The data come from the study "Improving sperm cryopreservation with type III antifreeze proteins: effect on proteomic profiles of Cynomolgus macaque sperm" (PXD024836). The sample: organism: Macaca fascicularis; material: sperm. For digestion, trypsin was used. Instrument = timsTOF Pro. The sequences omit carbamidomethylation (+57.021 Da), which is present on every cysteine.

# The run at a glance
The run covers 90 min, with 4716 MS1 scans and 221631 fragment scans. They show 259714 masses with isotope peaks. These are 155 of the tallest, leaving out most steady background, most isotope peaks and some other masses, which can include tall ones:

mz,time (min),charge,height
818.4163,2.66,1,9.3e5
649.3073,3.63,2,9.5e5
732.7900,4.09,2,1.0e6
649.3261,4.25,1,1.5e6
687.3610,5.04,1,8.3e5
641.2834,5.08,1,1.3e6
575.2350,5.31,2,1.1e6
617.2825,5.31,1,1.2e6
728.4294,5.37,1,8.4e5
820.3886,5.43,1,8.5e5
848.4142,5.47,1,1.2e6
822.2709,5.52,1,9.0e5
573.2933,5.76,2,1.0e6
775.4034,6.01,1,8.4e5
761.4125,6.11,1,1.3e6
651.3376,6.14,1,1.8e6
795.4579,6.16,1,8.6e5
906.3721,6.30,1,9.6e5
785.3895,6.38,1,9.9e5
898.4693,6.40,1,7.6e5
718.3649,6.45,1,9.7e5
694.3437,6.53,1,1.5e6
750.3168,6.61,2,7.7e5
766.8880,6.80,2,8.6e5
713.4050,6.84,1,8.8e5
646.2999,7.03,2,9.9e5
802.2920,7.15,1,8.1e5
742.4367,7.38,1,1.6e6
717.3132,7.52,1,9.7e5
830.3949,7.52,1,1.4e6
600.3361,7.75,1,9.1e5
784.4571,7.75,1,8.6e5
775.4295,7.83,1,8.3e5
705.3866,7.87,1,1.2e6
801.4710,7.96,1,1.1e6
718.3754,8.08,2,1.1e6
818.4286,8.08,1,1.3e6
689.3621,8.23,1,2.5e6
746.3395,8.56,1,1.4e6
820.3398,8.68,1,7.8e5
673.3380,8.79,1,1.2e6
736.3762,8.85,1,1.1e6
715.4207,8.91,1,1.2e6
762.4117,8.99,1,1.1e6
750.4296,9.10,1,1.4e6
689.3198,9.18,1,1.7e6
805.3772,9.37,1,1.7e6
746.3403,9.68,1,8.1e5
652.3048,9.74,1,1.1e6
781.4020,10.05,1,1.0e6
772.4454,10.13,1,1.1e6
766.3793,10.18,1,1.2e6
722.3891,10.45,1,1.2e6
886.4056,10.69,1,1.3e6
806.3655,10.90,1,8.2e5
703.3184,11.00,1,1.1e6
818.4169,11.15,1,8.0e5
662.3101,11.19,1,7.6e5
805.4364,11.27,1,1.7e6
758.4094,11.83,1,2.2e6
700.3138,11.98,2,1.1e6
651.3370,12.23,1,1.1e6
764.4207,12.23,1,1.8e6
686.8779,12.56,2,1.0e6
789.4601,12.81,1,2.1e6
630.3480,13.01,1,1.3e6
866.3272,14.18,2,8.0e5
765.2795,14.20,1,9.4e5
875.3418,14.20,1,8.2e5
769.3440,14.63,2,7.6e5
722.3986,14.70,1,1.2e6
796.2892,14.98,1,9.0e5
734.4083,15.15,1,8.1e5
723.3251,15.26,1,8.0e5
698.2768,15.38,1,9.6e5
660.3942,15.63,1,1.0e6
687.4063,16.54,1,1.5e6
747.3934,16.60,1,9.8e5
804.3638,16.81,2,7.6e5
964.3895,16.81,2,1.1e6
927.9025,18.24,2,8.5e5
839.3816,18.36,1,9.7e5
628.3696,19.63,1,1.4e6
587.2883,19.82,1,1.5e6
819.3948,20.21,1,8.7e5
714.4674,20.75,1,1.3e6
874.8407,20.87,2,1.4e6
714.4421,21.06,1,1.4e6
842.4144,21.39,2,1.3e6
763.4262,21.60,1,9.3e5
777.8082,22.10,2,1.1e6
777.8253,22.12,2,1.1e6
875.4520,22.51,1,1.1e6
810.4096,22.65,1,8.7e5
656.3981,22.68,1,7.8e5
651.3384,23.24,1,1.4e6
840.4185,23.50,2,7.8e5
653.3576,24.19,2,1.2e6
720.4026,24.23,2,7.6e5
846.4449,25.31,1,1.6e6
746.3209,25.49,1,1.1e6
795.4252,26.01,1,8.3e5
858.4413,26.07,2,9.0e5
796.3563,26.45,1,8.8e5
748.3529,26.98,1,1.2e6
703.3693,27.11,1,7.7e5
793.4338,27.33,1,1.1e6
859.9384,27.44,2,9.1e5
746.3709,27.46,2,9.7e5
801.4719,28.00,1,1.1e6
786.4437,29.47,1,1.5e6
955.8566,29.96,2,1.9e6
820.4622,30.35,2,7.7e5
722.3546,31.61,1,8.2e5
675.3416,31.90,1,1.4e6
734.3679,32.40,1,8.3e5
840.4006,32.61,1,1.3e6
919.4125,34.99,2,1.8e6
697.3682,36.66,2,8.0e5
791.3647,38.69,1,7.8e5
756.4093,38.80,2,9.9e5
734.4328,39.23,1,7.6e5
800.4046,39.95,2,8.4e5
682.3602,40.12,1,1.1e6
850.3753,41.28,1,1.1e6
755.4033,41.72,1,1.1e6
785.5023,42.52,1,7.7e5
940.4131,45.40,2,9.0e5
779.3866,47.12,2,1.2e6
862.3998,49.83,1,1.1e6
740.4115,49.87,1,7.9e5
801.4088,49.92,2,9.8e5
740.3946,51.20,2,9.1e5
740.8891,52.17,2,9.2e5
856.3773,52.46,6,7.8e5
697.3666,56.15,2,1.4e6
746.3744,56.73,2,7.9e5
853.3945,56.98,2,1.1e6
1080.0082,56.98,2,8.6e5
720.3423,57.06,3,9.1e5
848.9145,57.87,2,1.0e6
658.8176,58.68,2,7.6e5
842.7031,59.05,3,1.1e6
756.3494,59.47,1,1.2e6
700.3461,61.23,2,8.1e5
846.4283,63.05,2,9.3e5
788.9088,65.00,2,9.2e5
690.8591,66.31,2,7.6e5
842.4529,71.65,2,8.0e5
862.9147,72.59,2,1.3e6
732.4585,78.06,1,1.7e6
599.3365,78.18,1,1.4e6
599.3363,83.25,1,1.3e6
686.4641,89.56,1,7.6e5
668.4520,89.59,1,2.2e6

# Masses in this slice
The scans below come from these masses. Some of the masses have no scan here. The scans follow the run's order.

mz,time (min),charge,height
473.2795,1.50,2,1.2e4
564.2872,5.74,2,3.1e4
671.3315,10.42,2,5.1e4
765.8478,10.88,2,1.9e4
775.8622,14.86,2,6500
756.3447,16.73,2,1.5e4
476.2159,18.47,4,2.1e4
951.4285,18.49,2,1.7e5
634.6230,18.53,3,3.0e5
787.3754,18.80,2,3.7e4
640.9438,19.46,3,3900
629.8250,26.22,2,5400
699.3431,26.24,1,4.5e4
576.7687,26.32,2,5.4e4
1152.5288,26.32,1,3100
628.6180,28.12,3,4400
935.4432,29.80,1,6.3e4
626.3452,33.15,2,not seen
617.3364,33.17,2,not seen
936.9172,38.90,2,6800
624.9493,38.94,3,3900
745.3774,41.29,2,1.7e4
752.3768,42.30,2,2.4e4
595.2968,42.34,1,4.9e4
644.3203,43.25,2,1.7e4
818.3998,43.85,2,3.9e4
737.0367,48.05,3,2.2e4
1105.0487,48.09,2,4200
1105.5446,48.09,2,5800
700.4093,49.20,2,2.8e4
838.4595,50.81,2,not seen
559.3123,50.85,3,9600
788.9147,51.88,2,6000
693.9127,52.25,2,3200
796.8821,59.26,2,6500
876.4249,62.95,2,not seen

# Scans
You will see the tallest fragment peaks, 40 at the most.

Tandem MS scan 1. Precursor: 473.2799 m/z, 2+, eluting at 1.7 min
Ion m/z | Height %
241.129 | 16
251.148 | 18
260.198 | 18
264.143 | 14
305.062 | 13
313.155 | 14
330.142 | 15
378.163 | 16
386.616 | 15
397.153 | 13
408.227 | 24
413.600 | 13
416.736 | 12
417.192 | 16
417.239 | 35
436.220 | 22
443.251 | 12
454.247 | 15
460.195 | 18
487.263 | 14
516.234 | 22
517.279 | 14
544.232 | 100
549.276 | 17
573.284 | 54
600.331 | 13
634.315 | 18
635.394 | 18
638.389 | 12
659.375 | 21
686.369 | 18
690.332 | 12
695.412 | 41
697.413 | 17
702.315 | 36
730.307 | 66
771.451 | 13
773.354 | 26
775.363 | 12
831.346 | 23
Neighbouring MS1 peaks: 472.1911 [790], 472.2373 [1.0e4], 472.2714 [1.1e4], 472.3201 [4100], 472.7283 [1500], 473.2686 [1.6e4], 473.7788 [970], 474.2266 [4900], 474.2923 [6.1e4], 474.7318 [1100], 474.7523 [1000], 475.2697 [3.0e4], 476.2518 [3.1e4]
Proposed peptide: LHGHQILK (0.99)
Fragment ions:
  251.148 b2
  260.198 y2
  408.227 y7-17^2
  416.736 y7^2
  573.284 b5
  638.389 y5
  686.369 b6
  695.412 y6

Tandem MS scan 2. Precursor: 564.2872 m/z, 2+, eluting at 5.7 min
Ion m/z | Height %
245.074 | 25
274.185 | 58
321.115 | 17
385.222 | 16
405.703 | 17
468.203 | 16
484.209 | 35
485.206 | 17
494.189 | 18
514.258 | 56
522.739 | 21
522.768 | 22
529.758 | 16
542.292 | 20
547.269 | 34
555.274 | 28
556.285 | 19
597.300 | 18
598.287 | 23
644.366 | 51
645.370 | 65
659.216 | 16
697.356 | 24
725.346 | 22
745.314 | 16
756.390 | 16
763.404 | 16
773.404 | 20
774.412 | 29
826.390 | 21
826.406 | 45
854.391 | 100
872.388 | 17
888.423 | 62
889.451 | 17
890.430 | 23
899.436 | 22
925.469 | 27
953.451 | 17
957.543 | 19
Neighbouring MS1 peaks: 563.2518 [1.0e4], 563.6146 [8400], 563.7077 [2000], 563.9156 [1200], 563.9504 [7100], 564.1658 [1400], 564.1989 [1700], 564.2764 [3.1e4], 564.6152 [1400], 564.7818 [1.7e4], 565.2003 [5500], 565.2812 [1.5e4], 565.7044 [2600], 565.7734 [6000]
Proposed peptide: T[Dehydrated]RDEIQEVR (0.90)
Fragment ions:
  274.185 y2
  385.222 y3-18
  484.209 b4
  514.258 y4-17
  522.768 y8^2
  555.274 precursor-18^2
  597.300 b5
  644.366 y5
  697.356 a6
  725.346 b6
  756.390 y6-17
  773.404 y6
  826.390 a7
  854.391 b7
  888.423 y7
  953.451 b8

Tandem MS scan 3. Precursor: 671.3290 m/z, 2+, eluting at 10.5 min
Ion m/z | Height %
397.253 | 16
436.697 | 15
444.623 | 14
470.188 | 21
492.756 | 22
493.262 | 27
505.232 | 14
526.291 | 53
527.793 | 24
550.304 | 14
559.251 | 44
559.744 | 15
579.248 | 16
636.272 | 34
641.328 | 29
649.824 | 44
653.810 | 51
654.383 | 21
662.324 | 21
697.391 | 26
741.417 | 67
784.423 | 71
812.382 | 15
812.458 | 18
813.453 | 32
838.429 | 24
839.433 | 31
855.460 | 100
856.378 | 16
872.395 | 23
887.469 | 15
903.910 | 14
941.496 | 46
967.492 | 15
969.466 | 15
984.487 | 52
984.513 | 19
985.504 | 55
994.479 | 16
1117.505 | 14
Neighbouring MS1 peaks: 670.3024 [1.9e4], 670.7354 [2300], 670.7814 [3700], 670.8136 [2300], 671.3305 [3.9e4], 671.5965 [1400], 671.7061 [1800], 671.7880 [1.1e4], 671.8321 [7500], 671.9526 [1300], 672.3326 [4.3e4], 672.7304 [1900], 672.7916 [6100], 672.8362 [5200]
Proposed peptide: EDIEASK[Carbamyl]EHLK (0.85) / something else (0.15)
Fragment ions:
  397.253 y3
  492.756 y8^2
  526.291 y4
  662.324 precursor-18^2
  697.391 y5
  784.423 y6
  838.429 y7-17
  855.460 y7
  967.492 y8-17
  984.513 y8

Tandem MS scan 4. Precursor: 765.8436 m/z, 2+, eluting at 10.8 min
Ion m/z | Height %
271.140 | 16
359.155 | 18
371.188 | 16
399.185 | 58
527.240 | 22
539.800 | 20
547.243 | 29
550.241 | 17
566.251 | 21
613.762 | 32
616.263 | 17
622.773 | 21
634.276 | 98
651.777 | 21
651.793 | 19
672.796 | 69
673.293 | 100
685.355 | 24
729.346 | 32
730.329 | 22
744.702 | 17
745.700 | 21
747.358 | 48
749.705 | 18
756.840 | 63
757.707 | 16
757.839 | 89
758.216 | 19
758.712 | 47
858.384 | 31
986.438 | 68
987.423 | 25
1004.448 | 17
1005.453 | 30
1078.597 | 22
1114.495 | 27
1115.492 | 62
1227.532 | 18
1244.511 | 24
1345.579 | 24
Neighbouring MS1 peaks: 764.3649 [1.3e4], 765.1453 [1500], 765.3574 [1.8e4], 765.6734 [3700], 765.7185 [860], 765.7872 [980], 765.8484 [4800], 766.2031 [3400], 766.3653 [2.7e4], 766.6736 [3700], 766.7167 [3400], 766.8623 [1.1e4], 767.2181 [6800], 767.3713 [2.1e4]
Proposed peptide: SVTEQGAE[Dehydrated]LSNEER (0.25) / SVT[Dehydrated]EQGAELSNEER (0.05) / something else (0.70)
Fragment ions (best match):
  399.185 b4-18
  527.240 b5-18
  547.243 y4
  613.762 y11-17^2
  616.263 y5-18
  634.276 y5
  672.796 y12^2
  673.293 y12^2 iso1
  729.346 y6-18
  730.329 y6-17
  747.358 y6
  756.840 precursor-18^2
  858.384 y7
  986.438 y9
  1114.495 y10
  1227.532 b12

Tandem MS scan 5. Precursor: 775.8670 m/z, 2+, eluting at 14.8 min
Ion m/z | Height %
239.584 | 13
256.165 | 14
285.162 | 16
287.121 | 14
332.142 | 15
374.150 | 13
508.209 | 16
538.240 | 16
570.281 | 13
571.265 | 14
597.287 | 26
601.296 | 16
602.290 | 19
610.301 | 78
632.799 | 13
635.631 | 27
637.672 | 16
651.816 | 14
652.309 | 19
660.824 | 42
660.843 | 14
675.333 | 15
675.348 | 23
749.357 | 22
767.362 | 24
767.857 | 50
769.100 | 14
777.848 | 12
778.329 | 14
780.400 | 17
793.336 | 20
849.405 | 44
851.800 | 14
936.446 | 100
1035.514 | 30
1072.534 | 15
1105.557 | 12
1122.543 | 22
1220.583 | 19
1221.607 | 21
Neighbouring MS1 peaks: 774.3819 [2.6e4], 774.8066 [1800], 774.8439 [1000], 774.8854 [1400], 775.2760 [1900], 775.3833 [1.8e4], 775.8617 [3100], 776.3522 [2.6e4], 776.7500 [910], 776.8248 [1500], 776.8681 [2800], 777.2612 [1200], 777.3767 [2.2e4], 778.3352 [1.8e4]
Proposed peptide: TETPSVSSSLYSHR (0.99)
Fragment ions:
  332.142 b3
  597.287 b6-18
  601.296 y11-18^2
  610.301 y11^2
  651.816 y12-18^2
  652.309 y12-17^2
  660.824 y12^2
  675.348 y5
  767.362 precursor-17^2
  849.405 y7
  936.446 y8
  1035.514 y9
  1122.543 y10

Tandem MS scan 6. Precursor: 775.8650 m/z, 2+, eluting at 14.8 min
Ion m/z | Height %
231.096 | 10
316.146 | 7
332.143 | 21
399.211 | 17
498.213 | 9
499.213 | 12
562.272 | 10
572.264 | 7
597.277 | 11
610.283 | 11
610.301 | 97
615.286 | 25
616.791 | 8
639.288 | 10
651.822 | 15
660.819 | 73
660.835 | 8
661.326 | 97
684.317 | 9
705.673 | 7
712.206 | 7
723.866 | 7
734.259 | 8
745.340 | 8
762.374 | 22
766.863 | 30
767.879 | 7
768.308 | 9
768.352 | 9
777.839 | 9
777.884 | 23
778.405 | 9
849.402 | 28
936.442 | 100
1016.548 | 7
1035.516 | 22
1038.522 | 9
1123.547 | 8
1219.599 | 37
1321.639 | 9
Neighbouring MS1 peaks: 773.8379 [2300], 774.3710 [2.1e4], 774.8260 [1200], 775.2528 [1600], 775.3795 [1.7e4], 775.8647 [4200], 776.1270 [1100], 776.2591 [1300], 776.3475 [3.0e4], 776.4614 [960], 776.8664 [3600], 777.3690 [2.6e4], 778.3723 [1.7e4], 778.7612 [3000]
The same precursor as scan 5 and at about the same time. Shared peaks include that scan's b3, y7, y8, y9, y11^2 and y12^2.
Proposed peptide: TETPSVSSSLYSHR (0.99)
Fragment ions:
  231.096 b2
  332.143 b3
  399.211 y3
  498.213 b5-18
  562.272 y4
  597.277 b6-18
  610.301 y11^2
  615.286 b6
  651.822 y12-18^2
  660.835 y12^2
  684.317 b7-18
  762.374 y6
  766.863 precursor-18^2
  849.402 y7
  936.442 y8
  1035.516 y9
  1219.599 y11

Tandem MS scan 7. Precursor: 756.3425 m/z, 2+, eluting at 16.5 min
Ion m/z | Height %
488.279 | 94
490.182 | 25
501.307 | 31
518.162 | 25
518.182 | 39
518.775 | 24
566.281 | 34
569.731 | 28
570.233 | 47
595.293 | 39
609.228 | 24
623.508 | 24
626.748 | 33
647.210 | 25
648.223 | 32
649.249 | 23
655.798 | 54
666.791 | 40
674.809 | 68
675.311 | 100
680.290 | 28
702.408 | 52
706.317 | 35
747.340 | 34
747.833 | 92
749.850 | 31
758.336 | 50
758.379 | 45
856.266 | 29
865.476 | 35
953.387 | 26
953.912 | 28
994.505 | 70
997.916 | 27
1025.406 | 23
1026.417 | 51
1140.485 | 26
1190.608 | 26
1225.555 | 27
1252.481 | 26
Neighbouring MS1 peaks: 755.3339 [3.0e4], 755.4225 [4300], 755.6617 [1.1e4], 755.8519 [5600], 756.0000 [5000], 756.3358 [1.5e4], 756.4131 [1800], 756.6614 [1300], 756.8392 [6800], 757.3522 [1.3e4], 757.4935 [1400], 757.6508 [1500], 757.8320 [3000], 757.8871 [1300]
Proposed peptide: YCGHEYTINNLK (0.99)
Fragment ions:
  488.279 y4
  490.182 a4
  518.182 b4
  566.281 y9^2
  569.731 b9^2
  626.748 b10^2
  647.210 b5
  674.809 y11^2
  675.311 y11^2 iso1
  702.408 y6
  747.340 precursor-18^2
  747.833 precursor-17^2
  865.476 y7
  994.505 y8
  1252.481 b10

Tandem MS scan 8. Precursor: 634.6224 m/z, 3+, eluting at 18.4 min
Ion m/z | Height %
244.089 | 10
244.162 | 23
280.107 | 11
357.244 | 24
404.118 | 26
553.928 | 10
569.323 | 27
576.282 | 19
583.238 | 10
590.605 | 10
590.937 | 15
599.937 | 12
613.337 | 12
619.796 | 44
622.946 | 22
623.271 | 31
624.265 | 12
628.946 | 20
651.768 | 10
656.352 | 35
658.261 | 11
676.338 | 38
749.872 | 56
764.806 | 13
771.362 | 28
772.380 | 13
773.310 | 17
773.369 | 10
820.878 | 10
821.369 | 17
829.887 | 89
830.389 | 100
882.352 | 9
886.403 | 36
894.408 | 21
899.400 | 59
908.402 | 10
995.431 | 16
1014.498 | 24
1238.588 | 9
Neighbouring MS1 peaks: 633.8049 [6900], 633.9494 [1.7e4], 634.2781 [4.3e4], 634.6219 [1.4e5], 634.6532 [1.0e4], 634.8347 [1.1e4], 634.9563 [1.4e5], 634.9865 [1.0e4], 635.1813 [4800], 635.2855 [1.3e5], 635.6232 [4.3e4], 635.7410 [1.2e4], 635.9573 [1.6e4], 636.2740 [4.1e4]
Proposed peptide: NECFLSHKDDSPDLPK (0.99)
Fragment ions:
  244.089 b2
  244.162 y2
  357.244 y3
  404.118 b3
  569.323 y5
  576.282 y10^2
  619.796 y11^2
  628.946 precursor-17^3
  656.352 y6
  658.261 b11-18^2
  676.338 y12^2
  749.872 y13^2
  773.310 b13^2
  820.878 y14-18^2
  821.369 y14-17^2
  829.887 y14^2
  830.389 y14^2 iso1
  886.403 y8
  894.408 y15^2
  1014.498 y9
  1238.588 y11

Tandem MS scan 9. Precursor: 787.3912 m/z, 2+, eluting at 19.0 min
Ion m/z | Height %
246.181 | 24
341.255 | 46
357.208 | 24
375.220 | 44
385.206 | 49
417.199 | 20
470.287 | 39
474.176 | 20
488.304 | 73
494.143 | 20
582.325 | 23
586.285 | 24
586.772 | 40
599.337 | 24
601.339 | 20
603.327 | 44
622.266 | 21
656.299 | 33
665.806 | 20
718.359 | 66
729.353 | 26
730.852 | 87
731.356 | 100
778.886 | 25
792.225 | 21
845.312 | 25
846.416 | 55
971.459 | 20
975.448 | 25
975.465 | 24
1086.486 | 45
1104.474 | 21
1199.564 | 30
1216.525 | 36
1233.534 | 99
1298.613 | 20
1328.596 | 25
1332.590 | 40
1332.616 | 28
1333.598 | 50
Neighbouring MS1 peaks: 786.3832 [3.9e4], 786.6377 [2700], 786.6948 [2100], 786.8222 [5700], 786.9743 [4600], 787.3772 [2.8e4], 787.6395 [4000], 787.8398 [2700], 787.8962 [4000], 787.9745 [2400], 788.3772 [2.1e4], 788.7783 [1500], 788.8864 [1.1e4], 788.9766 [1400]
Proposed peptide: LKVEEEQDDIEVK (0.99)
Fragment ions:
  246.181 y2
  341.255 b3
  357.208 y3-18
  375.220 y3
  470.287 b4
  488.304 y4
  599.337 b5
  603.327 y5
  656.299 b11-17^2
  718.359 y6
  730.852 y12^2
  731.356 y12^2 iso1
  778.886 precursor-17^2
  846.416 y7
  971.459 b8
  975.465 y8
  1086.486 b9
  1199.564 b10
  1216.525 y10-17
  1233.534 y10
  1328.596 b11
  1332.616 y11

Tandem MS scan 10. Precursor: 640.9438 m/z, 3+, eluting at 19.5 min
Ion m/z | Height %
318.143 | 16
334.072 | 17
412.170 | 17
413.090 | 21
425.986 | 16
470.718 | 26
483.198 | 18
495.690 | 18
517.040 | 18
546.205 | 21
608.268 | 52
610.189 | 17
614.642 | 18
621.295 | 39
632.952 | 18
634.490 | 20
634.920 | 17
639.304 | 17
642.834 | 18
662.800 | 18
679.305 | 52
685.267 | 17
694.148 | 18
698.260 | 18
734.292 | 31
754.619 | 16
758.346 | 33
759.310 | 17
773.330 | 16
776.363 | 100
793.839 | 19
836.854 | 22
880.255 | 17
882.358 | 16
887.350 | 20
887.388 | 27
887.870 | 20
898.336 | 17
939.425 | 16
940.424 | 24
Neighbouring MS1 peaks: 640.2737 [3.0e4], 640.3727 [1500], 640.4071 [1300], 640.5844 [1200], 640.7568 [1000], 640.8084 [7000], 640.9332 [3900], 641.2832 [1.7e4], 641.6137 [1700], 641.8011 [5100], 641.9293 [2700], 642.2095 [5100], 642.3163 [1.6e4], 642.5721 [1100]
Proposed peptide: FTSTCHFTYPASHDLH (0.99)
Fragment ions:
  318.143 b3-18
  546.205 int TCHF
  608.268 y5
  621.295 int PASHDL
  662.800 y11^2
  679.305 y6
  734.292 b6
  758.346 y7-18
  776.363 y7
  836.854 y14^2
  887.388 y15^2
  939.425 y8

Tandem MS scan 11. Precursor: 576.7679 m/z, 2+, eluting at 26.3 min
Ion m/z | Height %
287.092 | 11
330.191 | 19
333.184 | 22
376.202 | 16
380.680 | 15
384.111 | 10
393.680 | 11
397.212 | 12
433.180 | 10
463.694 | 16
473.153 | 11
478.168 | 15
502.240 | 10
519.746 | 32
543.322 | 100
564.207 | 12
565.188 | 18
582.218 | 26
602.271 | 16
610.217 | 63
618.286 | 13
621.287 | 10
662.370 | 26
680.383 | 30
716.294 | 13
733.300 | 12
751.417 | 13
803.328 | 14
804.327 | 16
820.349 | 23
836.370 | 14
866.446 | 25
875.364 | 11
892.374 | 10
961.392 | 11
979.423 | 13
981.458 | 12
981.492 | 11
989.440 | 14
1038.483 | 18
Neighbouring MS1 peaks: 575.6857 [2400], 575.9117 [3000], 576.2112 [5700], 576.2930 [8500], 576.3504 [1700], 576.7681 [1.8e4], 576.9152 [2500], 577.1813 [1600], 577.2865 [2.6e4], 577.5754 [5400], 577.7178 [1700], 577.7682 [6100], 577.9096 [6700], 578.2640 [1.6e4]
Proposed peptide: NGDDAHPLWK (0.99)
Fragment ions:
  287.092 b3
  333.184 y2
  384.111 b4-18
  473.153 b5
  519.746 y9^2
  543.322 y4
  582.218 a6
  610.217 b6
  680.383 y5
  751.417 y6
  803.328 b8-17
  820.349 b8
  866.446 y7
  981.492 y8
  1038.483 y9

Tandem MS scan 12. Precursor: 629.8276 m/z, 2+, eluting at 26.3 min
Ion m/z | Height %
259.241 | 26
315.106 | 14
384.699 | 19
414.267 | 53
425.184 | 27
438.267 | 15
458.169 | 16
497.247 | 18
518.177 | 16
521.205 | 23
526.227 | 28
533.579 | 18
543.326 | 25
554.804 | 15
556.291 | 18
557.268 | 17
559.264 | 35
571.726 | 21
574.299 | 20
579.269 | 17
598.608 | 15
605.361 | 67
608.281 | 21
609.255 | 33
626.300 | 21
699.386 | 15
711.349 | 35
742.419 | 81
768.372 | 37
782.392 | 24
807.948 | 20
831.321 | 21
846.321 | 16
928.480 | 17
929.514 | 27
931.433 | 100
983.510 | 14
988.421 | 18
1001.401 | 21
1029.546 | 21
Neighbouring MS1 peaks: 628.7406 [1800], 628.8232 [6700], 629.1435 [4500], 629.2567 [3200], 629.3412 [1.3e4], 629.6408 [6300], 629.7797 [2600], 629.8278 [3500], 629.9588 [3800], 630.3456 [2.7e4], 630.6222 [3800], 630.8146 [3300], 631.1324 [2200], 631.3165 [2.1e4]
Proposed peptide: TQTWHPFLTK (0.45) / something else (0.55)
Fragment ions:
  497.247 b8-18^2
  605.361 y5
  742.419 y6
  1029.546 y8

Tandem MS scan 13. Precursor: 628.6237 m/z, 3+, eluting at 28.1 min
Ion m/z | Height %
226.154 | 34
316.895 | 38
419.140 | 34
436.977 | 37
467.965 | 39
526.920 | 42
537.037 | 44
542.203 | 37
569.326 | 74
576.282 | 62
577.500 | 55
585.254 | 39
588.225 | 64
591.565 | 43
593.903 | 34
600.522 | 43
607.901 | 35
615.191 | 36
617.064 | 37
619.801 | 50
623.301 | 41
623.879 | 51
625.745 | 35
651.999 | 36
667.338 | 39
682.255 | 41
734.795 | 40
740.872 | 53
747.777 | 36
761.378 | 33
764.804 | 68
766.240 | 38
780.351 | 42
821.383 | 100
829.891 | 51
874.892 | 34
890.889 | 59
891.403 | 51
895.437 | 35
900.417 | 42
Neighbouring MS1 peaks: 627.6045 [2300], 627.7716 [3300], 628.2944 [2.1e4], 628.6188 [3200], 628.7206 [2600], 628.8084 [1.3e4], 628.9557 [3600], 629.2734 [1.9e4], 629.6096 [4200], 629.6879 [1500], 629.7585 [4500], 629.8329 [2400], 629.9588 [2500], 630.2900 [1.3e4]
Proposed peptide: unassigned

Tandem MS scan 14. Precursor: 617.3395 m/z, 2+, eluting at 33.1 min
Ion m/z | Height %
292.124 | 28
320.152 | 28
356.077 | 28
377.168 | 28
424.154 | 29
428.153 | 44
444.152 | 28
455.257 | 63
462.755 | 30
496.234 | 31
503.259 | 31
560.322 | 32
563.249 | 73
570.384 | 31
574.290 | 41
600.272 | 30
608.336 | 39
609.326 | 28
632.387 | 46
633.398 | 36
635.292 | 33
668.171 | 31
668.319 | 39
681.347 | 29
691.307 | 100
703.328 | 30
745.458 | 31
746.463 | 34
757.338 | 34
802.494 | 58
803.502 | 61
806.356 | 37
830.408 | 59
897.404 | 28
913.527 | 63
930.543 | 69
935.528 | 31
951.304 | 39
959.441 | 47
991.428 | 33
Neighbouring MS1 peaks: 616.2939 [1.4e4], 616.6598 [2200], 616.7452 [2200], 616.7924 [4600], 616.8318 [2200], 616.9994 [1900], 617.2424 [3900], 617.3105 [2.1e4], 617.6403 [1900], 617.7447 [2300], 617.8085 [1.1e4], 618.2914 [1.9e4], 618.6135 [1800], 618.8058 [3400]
Proposed peptide: GT[Dehydrated]YQGLTATVLK (0.40) / something else (0.60)
Fragment ions:
  608.336 precursor-18^2
  632.387 y6
  703.328 b7
  757.338 b8-17
  802.494 y8
  803.502 y8 iso1
  913.527 y9-17

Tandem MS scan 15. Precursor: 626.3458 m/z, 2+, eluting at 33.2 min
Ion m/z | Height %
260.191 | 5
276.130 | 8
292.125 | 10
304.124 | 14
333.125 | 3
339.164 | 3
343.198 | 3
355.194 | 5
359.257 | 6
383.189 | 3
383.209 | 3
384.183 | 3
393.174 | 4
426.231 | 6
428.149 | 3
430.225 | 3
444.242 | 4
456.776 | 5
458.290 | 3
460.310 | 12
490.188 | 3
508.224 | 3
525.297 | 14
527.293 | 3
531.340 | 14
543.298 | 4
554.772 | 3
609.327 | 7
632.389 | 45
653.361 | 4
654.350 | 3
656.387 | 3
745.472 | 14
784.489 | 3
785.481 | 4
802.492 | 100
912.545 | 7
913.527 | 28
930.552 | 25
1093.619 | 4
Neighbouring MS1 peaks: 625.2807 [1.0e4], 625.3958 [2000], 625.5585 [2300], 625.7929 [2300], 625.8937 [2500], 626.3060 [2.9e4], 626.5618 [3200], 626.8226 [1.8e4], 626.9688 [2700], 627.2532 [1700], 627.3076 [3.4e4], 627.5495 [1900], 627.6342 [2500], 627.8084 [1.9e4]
Proposed peptide: GTYQGLTATVLK (0.99)
Fragment ions:
  260.191 y2
  292.125 int YQ
  304.124 b3-18
  359.257 y3
  393.174 int TYQ
  456.776 y9-18^2
  460.310 y4
  490.188 b5-17
  531.340 y5
  632.389 y6
  745.472 y7
  784.489 y8-18
  802.492 y8
  912.545 y9-18
  913.527 y9-17
  930.552 y9
  1093.619 y10

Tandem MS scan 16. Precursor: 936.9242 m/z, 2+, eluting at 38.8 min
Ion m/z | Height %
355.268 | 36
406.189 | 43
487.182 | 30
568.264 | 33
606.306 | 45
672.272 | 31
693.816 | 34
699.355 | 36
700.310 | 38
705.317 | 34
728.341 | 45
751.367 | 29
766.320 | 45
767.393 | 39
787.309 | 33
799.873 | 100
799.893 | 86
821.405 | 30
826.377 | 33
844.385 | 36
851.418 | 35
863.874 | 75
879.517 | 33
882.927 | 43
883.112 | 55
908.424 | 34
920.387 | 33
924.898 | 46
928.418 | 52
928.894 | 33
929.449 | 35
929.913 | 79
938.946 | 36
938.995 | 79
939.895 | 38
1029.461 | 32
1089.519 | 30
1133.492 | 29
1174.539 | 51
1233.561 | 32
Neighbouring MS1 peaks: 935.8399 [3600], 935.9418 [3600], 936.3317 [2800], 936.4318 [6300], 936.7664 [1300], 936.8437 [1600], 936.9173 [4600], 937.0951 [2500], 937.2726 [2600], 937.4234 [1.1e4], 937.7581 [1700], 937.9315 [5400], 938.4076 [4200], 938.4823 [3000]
Proposed peptide: NCPLDVSHAICSIGDSK (0.60) / something else (0.40)
Fragment ions:
  406.189 y4
  606.306 y6
  751.367 y14^2
  799.893 y15^2
  863.874 b16^2
  928.418 precursor-17^2
  1089.519 b10-18
  1174.539 y11

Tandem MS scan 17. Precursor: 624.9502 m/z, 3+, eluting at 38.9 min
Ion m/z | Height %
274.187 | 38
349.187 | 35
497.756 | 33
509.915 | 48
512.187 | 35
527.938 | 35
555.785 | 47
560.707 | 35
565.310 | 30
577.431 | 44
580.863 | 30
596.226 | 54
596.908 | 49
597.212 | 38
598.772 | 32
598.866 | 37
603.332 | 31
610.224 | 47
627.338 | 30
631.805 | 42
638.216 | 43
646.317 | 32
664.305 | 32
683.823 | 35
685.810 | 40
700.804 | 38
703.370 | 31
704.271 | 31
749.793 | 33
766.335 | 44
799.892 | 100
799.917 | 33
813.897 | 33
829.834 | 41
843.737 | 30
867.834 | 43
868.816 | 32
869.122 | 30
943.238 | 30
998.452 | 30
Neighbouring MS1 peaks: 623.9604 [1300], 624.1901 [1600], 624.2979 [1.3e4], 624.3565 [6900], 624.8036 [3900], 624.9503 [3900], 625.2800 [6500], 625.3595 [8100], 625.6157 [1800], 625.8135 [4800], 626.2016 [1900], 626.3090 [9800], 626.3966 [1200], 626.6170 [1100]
Proposed peptide: NCPLDVSHAICSIGDSK (0.60) / something else (0.40)
Fragment ions:
  685.810 y13-18^2
  766.335 y7
  799.892 y15^2

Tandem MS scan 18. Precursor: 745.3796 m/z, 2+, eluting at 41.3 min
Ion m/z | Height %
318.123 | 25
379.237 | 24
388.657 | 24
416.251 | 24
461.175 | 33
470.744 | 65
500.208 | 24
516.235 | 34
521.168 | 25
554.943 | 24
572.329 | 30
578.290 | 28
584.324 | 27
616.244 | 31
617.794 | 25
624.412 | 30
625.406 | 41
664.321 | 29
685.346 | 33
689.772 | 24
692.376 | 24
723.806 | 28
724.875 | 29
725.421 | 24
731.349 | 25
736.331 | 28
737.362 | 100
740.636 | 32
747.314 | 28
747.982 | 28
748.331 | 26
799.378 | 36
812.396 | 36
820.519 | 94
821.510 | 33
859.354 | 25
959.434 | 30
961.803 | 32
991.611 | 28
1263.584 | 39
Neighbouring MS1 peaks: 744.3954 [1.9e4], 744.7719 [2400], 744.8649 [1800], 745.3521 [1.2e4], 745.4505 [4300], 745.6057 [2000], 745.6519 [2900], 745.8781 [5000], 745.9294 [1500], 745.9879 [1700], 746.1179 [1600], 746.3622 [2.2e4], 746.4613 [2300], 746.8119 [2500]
Proposed peptide: none found

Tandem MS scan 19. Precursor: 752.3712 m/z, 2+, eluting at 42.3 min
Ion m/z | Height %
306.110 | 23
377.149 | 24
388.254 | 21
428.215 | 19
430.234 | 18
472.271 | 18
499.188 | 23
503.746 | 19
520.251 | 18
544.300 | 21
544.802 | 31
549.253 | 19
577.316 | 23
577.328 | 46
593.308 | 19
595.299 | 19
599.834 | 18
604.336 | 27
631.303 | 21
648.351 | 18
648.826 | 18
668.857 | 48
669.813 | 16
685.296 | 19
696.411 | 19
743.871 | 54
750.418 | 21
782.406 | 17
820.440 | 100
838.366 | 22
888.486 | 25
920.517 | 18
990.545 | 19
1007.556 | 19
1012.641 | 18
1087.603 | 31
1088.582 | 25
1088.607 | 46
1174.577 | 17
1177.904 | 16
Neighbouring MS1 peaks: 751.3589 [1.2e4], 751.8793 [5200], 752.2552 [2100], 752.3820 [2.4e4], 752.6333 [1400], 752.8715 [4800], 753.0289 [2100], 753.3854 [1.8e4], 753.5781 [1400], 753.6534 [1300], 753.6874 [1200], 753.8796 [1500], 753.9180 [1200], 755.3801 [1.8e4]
Proposed peptide: [Acetyl]-MDQPAVATASTTLR (0.90)
Fragment ions:
  544.300 y11^2
  577.328 y5
  648.351 y6
  743.871 precursor-17^2
  820.440 y8
  838.366 b8-18
  990.545 y10
  1087.603 y11

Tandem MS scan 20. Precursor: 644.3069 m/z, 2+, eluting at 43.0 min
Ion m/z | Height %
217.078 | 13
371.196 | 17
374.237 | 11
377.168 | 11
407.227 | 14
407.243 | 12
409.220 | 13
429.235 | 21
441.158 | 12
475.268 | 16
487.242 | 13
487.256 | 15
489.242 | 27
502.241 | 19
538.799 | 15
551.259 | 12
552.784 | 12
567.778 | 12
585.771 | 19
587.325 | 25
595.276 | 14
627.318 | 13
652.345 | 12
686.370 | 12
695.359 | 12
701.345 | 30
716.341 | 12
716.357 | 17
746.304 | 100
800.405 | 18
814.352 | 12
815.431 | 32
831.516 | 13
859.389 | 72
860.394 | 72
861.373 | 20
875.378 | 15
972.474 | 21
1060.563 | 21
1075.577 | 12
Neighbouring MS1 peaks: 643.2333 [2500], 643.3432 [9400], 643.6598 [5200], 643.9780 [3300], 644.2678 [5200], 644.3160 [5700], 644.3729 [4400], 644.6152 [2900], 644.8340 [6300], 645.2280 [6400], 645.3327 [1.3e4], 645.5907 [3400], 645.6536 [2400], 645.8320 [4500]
Proposed peptide: VSEILDEMSHK (0.99)
Fragment ions:
  371.196 y3
  429.235 b4
  502.241 y4
  551.259 y9^2
  585.771 y10-18^2
  746.304 y6
  859.389 y7
  860.394 y7 iso1
  972.474 y8

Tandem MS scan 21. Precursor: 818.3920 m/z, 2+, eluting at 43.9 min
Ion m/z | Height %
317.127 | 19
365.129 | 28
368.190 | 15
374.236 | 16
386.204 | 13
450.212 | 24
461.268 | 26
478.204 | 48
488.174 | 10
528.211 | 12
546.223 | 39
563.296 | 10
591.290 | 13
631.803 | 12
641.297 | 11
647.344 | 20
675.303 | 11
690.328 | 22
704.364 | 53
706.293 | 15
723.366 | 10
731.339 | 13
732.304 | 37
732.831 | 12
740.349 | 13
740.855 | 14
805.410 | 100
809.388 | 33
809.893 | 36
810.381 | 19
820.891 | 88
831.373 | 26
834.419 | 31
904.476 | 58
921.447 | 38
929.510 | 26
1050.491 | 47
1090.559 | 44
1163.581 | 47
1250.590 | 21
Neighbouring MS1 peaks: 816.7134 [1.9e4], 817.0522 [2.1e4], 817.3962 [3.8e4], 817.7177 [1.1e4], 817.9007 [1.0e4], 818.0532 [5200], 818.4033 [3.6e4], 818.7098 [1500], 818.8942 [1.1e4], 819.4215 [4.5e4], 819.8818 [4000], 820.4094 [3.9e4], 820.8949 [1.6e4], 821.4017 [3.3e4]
Proposed peptide: VGTQCWVTGWSQVK (0.99)
Fragment ions:
  368.190 b4-18
  374.236 y3
  386.204 b4
  461.268 y4
  528.211 b5-18
  546.223 b5
  647.344 y5
  704.364 y6
  731.339 y12-18^2
  732.304 b6
  740.349 y12^2
  740.855 y12^2 iso1
  805.410 y7
  809.388 precursor-18^2
  809.893 precursor-18^2 iso1
  831.373 b7
  904.476 y8
  1090.559 y9
  1250.590 y10

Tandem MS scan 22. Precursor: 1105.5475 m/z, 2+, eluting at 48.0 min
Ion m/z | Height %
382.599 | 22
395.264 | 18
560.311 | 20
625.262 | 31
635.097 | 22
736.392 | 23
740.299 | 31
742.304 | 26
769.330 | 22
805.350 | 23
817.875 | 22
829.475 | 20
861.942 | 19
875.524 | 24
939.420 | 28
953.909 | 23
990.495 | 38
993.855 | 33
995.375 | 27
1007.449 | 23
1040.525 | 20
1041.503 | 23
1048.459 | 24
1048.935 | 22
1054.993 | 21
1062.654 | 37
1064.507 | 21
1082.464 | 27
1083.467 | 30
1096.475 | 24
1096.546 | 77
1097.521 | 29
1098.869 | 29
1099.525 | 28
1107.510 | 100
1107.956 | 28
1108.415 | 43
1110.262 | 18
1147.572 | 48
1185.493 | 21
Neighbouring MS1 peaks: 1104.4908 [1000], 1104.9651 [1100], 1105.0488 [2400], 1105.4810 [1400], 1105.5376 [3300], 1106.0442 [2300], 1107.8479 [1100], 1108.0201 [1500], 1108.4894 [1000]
Proposed peptide: ETAWHDPIIPAQYQ[Deamidated]VPSTR (0.20) / ETAWHDPIIPAQ[Deamidated]YQVPSTR (0.10) / something else (0.70)
Fragment ions (best match):
  395.264 int IIPA
  625.262 b5
  740.299 b6
  817.875 b14-17^2
  861.942 y15^2
  990.495 y17^2
  1096.546 precursor-18^2
  1147.572 y10

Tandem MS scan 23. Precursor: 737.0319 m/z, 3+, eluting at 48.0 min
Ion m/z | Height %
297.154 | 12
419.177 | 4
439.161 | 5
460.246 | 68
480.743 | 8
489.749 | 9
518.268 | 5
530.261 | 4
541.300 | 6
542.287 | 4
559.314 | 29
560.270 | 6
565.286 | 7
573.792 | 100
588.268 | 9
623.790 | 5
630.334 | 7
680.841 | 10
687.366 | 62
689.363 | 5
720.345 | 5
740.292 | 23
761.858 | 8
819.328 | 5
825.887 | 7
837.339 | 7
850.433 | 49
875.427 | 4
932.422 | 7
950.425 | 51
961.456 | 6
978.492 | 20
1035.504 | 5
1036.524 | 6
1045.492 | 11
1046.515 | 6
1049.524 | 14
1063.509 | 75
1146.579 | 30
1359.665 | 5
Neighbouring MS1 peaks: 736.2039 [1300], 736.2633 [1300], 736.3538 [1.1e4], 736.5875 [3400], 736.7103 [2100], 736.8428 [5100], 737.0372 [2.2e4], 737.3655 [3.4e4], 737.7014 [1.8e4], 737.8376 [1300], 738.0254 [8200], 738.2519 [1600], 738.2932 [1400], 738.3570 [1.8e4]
Proposed peptide: ETAWHDPIIPAQYQVPSTR (0.99)
Fragment ions:
  297.154 int PAQ
  419.177 b7^2
  460.246 y4
  480.743 y8-18^2
  489.749 y8^2
  541.300 y5-18
  542.287 y5-17
  559.314 y5
  573.792 y10^2
  588.268 int PAQYQ
  630.334 y11^2
  687.366 y6
  740.292 b6
  761.858 b13^2
  819.328 b7-18
  825.887 b14^2
  837.339 b7
  850.433 y7
  875.427 b15^2
  932.422 b8-18
  950.425 b8
  961.456 y8-17
  978.492 y8
  1045.492 b9-18
  1049.524 y9
  1063.509 b9
  1146.579 y10
  1359.665 b12

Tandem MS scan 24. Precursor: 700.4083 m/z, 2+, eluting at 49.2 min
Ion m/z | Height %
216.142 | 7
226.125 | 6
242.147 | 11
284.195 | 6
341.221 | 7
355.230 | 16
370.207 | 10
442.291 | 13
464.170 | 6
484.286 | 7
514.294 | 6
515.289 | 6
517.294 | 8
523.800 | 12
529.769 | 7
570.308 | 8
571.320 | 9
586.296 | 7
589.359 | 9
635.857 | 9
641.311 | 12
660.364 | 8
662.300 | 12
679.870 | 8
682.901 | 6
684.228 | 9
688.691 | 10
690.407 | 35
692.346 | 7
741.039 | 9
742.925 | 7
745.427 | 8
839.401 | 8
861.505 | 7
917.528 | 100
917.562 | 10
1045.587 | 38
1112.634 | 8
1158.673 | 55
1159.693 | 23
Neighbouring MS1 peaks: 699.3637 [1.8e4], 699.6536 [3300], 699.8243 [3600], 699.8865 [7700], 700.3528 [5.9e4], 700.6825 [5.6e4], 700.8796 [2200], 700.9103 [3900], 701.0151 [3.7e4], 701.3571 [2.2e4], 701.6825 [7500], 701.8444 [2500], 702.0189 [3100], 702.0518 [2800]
Proposed peptide: IQLQGGITSITLR (0.99)
Fragment ions:
  242.147 b2
  355.230 b3
  370.207 int QLQ
  514.294 y10-18^2
  571.320 y11-17^2
  589.359 y5
  690.407 y6
  917.528 y9
  1045.587 y10
  1158.673 y11

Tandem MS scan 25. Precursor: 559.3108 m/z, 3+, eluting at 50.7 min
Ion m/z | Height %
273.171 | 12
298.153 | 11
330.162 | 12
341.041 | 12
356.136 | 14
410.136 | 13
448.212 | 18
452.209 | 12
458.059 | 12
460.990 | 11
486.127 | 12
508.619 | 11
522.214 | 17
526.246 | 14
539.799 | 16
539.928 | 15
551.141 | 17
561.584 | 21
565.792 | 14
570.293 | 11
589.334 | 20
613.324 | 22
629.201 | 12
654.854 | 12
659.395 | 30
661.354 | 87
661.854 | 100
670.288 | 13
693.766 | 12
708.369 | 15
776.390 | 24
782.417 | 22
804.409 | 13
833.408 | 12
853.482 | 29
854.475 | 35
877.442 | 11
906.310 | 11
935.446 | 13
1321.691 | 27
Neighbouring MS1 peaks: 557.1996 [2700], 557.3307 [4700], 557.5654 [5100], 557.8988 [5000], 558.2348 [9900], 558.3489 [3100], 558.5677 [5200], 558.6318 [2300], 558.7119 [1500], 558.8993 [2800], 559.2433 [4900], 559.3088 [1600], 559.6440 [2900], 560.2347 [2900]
Proposed peptide: IGAIPEEIGHLTGLQK (0.60) / something else (0.40)
Fragment ions:
  539.799 y10-17^2
  661.354 y12^2
  661.854 y12^2 iso1
  853.482 y8
  1321.691 y12

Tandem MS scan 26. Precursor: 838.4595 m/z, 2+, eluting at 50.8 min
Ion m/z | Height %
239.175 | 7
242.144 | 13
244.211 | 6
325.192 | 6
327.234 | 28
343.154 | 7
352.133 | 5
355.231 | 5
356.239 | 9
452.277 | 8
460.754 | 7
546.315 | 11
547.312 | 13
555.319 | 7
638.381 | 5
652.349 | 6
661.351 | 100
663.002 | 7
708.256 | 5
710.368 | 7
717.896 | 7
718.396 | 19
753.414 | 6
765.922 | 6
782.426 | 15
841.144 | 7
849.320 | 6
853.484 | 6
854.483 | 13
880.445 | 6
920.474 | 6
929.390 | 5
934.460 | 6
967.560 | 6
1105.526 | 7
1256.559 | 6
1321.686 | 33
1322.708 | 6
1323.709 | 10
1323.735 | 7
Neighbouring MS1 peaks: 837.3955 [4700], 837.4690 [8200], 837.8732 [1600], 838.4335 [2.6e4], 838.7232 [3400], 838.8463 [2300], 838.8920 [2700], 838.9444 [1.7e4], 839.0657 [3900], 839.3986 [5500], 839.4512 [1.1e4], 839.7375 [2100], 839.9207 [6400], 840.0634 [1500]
Proposed peptide: IGAIPEEIGHLTGLQK (0.90)
Fragment ions:
  327.234 a4
  355.231 b4
  546.315 y5
  652.349 y12-18^2
  661.351 y12^2
  710.368 b7
  717.896 y13^2
  753.414 y14^2
  853.484 y8

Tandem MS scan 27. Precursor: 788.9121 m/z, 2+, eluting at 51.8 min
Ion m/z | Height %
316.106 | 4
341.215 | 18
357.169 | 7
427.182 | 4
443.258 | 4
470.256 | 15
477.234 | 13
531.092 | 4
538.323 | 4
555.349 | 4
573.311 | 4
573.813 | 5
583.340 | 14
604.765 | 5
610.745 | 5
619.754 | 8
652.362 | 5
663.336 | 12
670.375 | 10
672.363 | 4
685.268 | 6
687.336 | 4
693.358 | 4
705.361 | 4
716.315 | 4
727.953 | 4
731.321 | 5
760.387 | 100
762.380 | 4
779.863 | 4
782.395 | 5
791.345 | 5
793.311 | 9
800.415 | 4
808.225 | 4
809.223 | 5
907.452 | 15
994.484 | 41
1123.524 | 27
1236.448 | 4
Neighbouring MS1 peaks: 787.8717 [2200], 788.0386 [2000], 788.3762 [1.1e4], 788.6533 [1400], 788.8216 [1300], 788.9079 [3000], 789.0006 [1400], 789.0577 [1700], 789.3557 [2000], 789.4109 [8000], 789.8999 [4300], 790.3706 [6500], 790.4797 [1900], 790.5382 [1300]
Proposed peptide: LLNLESFPSVSQSR (0.99)
Fragment ions:
  341.215 b3
  470.256 int LNLE
  477.234 y4
  583.340 b5
  652.362 b6-18
  663.336 y6
  670.375 b6
  760.387 y7
  800.415 b7-17
  907.452 y8
  994.484 y9
  1123.524 y10

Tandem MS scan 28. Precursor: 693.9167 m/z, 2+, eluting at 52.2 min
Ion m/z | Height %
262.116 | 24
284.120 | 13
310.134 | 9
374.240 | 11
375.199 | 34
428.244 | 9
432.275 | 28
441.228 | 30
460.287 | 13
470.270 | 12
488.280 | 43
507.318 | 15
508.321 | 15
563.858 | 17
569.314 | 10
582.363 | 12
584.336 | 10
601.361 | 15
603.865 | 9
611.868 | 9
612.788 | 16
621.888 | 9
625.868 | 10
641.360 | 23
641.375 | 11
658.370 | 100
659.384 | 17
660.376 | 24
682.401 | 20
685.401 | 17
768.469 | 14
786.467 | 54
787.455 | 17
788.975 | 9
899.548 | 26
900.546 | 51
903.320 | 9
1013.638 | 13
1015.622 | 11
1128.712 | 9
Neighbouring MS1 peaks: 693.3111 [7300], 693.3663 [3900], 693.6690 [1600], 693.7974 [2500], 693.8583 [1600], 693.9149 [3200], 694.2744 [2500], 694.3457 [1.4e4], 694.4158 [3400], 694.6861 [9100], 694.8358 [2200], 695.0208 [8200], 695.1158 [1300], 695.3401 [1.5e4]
Proposed peptide: FNILIKPETLAK (0.99)
Fragment ions:
  262.116 b2
  375.199 b3
  432.275 y4
  441.228 int PETL
  460.287 a4
  470.270 b4-18
  488.280 b4
  584.336 b5-17
  601.361 b5
  658.370 y6
  685.401 precursor-17^2
  786.467 y7
  899.548 y8

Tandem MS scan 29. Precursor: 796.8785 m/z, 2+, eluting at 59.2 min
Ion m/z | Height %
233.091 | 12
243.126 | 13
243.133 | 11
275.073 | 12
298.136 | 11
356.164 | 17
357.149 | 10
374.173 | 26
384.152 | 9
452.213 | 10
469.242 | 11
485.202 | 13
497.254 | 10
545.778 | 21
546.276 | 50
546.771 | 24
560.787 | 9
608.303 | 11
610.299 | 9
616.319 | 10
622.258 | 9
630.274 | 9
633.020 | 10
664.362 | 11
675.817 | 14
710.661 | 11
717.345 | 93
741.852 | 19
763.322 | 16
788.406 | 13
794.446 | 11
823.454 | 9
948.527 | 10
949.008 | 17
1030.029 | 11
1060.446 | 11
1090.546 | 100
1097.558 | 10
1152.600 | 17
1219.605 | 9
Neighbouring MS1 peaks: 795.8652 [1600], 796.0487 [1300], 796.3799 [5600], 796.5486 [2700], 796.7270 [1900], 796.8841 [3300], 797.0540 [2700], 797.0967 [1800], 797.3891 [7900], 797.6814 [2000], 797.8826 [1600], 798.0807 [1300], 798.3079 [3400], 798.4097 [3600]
Proposed peptide: ELMEPYIPHYTSL (0.99)
Fragment ions:
  243.133 b2
  356.164 b3-18
  374.173 b3
  485.202 b4-18
  497.254 y8^2
  545.778 y9^2
  546.771 b9-18^2
  610.299 y10^2
  675.817 y11^2
  717.345 y6
  763.322 b6
  1090.546 y9
  1219.605 y10

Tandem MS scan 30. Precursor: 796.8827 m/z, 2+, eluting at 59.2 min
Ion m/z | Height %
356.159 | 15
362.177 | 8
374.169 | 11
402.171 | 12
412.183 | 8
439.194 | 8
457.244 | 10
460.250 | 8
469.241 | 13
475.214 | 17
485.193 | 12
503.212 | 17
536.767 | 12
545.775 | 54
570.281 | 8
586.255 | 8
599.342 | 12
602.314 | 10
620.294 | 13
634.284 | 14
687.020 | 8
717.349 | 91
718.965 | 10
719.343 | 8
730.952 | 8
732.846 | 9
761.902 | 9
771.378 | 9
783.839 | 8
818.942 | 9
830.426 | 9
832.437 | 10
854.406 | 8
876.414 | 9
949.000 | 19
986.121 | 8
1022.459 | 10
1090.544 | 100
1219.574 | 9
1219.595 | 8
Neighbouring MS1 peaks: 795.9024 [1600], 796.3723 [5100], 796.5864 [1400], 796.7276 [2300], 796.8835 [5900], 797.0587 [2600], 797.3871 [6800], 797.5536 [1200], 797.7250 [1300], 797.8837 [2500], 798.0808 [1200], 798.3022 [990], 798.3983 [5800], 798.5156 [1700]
The same precursor as scan 29 and at about the same time. Shared peaks include scan 29's b3, y6, y9, y9^2 and y10.
Proposed peptide: ELMEPYIPHYTSL (0.85) / something else (0.15)
Fragment ions:
  356.159 b3-18
  374.169 b3
  402.171 int HYT
  475.214 a4
  485.193 b4-18
  503.212 b4
  536.767 y9-18^2
  545.775 y9^2
  586.255 int PHYTS
  620.294 y5
  717.349 y6
  771.378 int PYIPHY
  830.426 y7
  876.414 b7
  1090.544 y9
  1219.595 y10

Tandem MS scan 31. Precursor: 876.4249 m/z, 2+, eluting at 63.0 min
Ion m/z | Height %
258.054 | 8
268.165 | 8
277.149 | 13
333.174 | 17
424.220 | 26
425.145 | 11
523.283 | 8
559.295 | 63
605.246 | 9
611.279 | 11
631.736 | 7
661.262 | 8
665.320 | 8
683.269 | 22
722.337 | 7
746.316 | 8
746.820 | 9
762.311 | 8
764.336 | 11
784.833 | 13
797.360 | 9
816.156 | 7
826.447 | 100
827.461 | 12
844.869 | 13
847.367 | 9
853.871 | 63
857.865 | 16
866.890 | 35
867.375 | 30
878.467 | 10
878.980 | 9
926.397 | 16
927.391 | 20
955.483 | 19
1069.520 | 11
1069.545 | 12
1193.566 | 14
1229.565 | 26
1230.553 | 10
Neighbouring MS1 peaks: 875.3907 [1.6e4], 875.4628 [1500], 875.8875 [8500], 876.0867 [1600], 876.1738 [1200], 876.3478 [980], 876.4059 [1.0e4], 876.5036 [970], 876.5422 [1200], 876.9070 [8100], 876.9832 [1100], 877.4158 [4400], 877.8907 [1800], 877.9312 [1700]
Proposed peptide: LYFVCNEPGLPWTR (0.99)
Fragment ions:
  268.165 int PGL
  277.149 b2
  424.220 b3
  523.283 b4
  559.295 y4
  665.320 b5-18
  797.360 b6
  826.447 y7
  926.397 b7
  955.483 y8
  1069.545 y9
  1193.566 b10
  1229.565 y10

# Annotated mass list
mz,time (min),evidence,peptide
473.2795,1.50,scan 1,LHGHQILK
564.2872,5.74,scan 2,T[Dehydrated]RDEIQEVR
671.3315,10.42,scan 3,EDIEASK[Carbamyl]EHLK
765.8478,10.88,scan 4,SVTEQGAE[Dehydrated]LSNEER (only a guess)
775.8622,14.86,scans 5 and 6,TETPSVSSSLYSHR
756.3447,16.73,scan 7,YCGHEYTINNLK
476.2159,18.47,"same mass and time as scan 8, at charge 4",NECFLSHKDDSPDLPK
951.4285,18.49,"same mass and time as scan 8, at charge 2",NECFLSHKDDSPDLPK
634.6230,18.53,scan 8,NECFLSHKDDSPDLPK
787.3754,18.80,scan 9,LKVEEEQDDIEVK
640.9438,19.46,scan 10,FTSTCHFTYPASHDLH
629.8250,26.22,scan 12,TQTWHPFLTK (only a guess)
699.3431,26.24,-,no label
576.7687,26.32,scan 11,NGDDAHPLWK
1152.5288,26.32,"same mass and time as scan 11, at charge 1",NGDDAHPLWK
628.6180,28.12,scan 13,no label
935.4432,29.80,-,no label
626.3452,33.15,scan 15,GTYQGLTATVLK
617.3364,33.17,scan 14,GT[Dehydrated]YQGLTATVLK (only a guess)
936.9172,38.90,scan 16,NCPLDVSHAICSIGDSK (uncertain)
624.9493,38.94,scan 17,NCPLDVSHAICSIGDSK (uncertain)
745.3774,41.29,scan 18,no label
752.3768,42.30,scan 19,[Acetyl]-MDQPAVATASTTLR
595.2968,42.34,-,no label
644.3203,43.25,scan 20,VSEILDEMSHK
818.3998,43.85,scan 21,VGTQCWVTGWSQVK
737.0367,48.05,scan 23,ETAWHDPIIPAQYQVPSTR
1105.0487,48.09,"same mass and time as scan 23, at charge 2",ETAWHDPIIPAQYQVPSTR
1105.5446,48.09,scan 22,ETAWHDPIIPAQYQ[Deamidated]VPSTR (only a guess)
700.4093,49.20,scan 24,IQLQGGITSITLR
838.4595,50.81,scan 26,IGAIPEEIGHLTGLQK
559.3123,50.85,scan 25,IGAIPEEIGHLTGLQK (uncertain)
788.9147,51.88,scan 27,LLNLESFPSVSQSR
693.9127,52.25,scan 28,FNILIKPETLAK
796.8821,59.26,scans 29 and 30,ELMEPYIPHYTSL
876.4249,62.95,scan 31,LYFVCNEPGLPWTR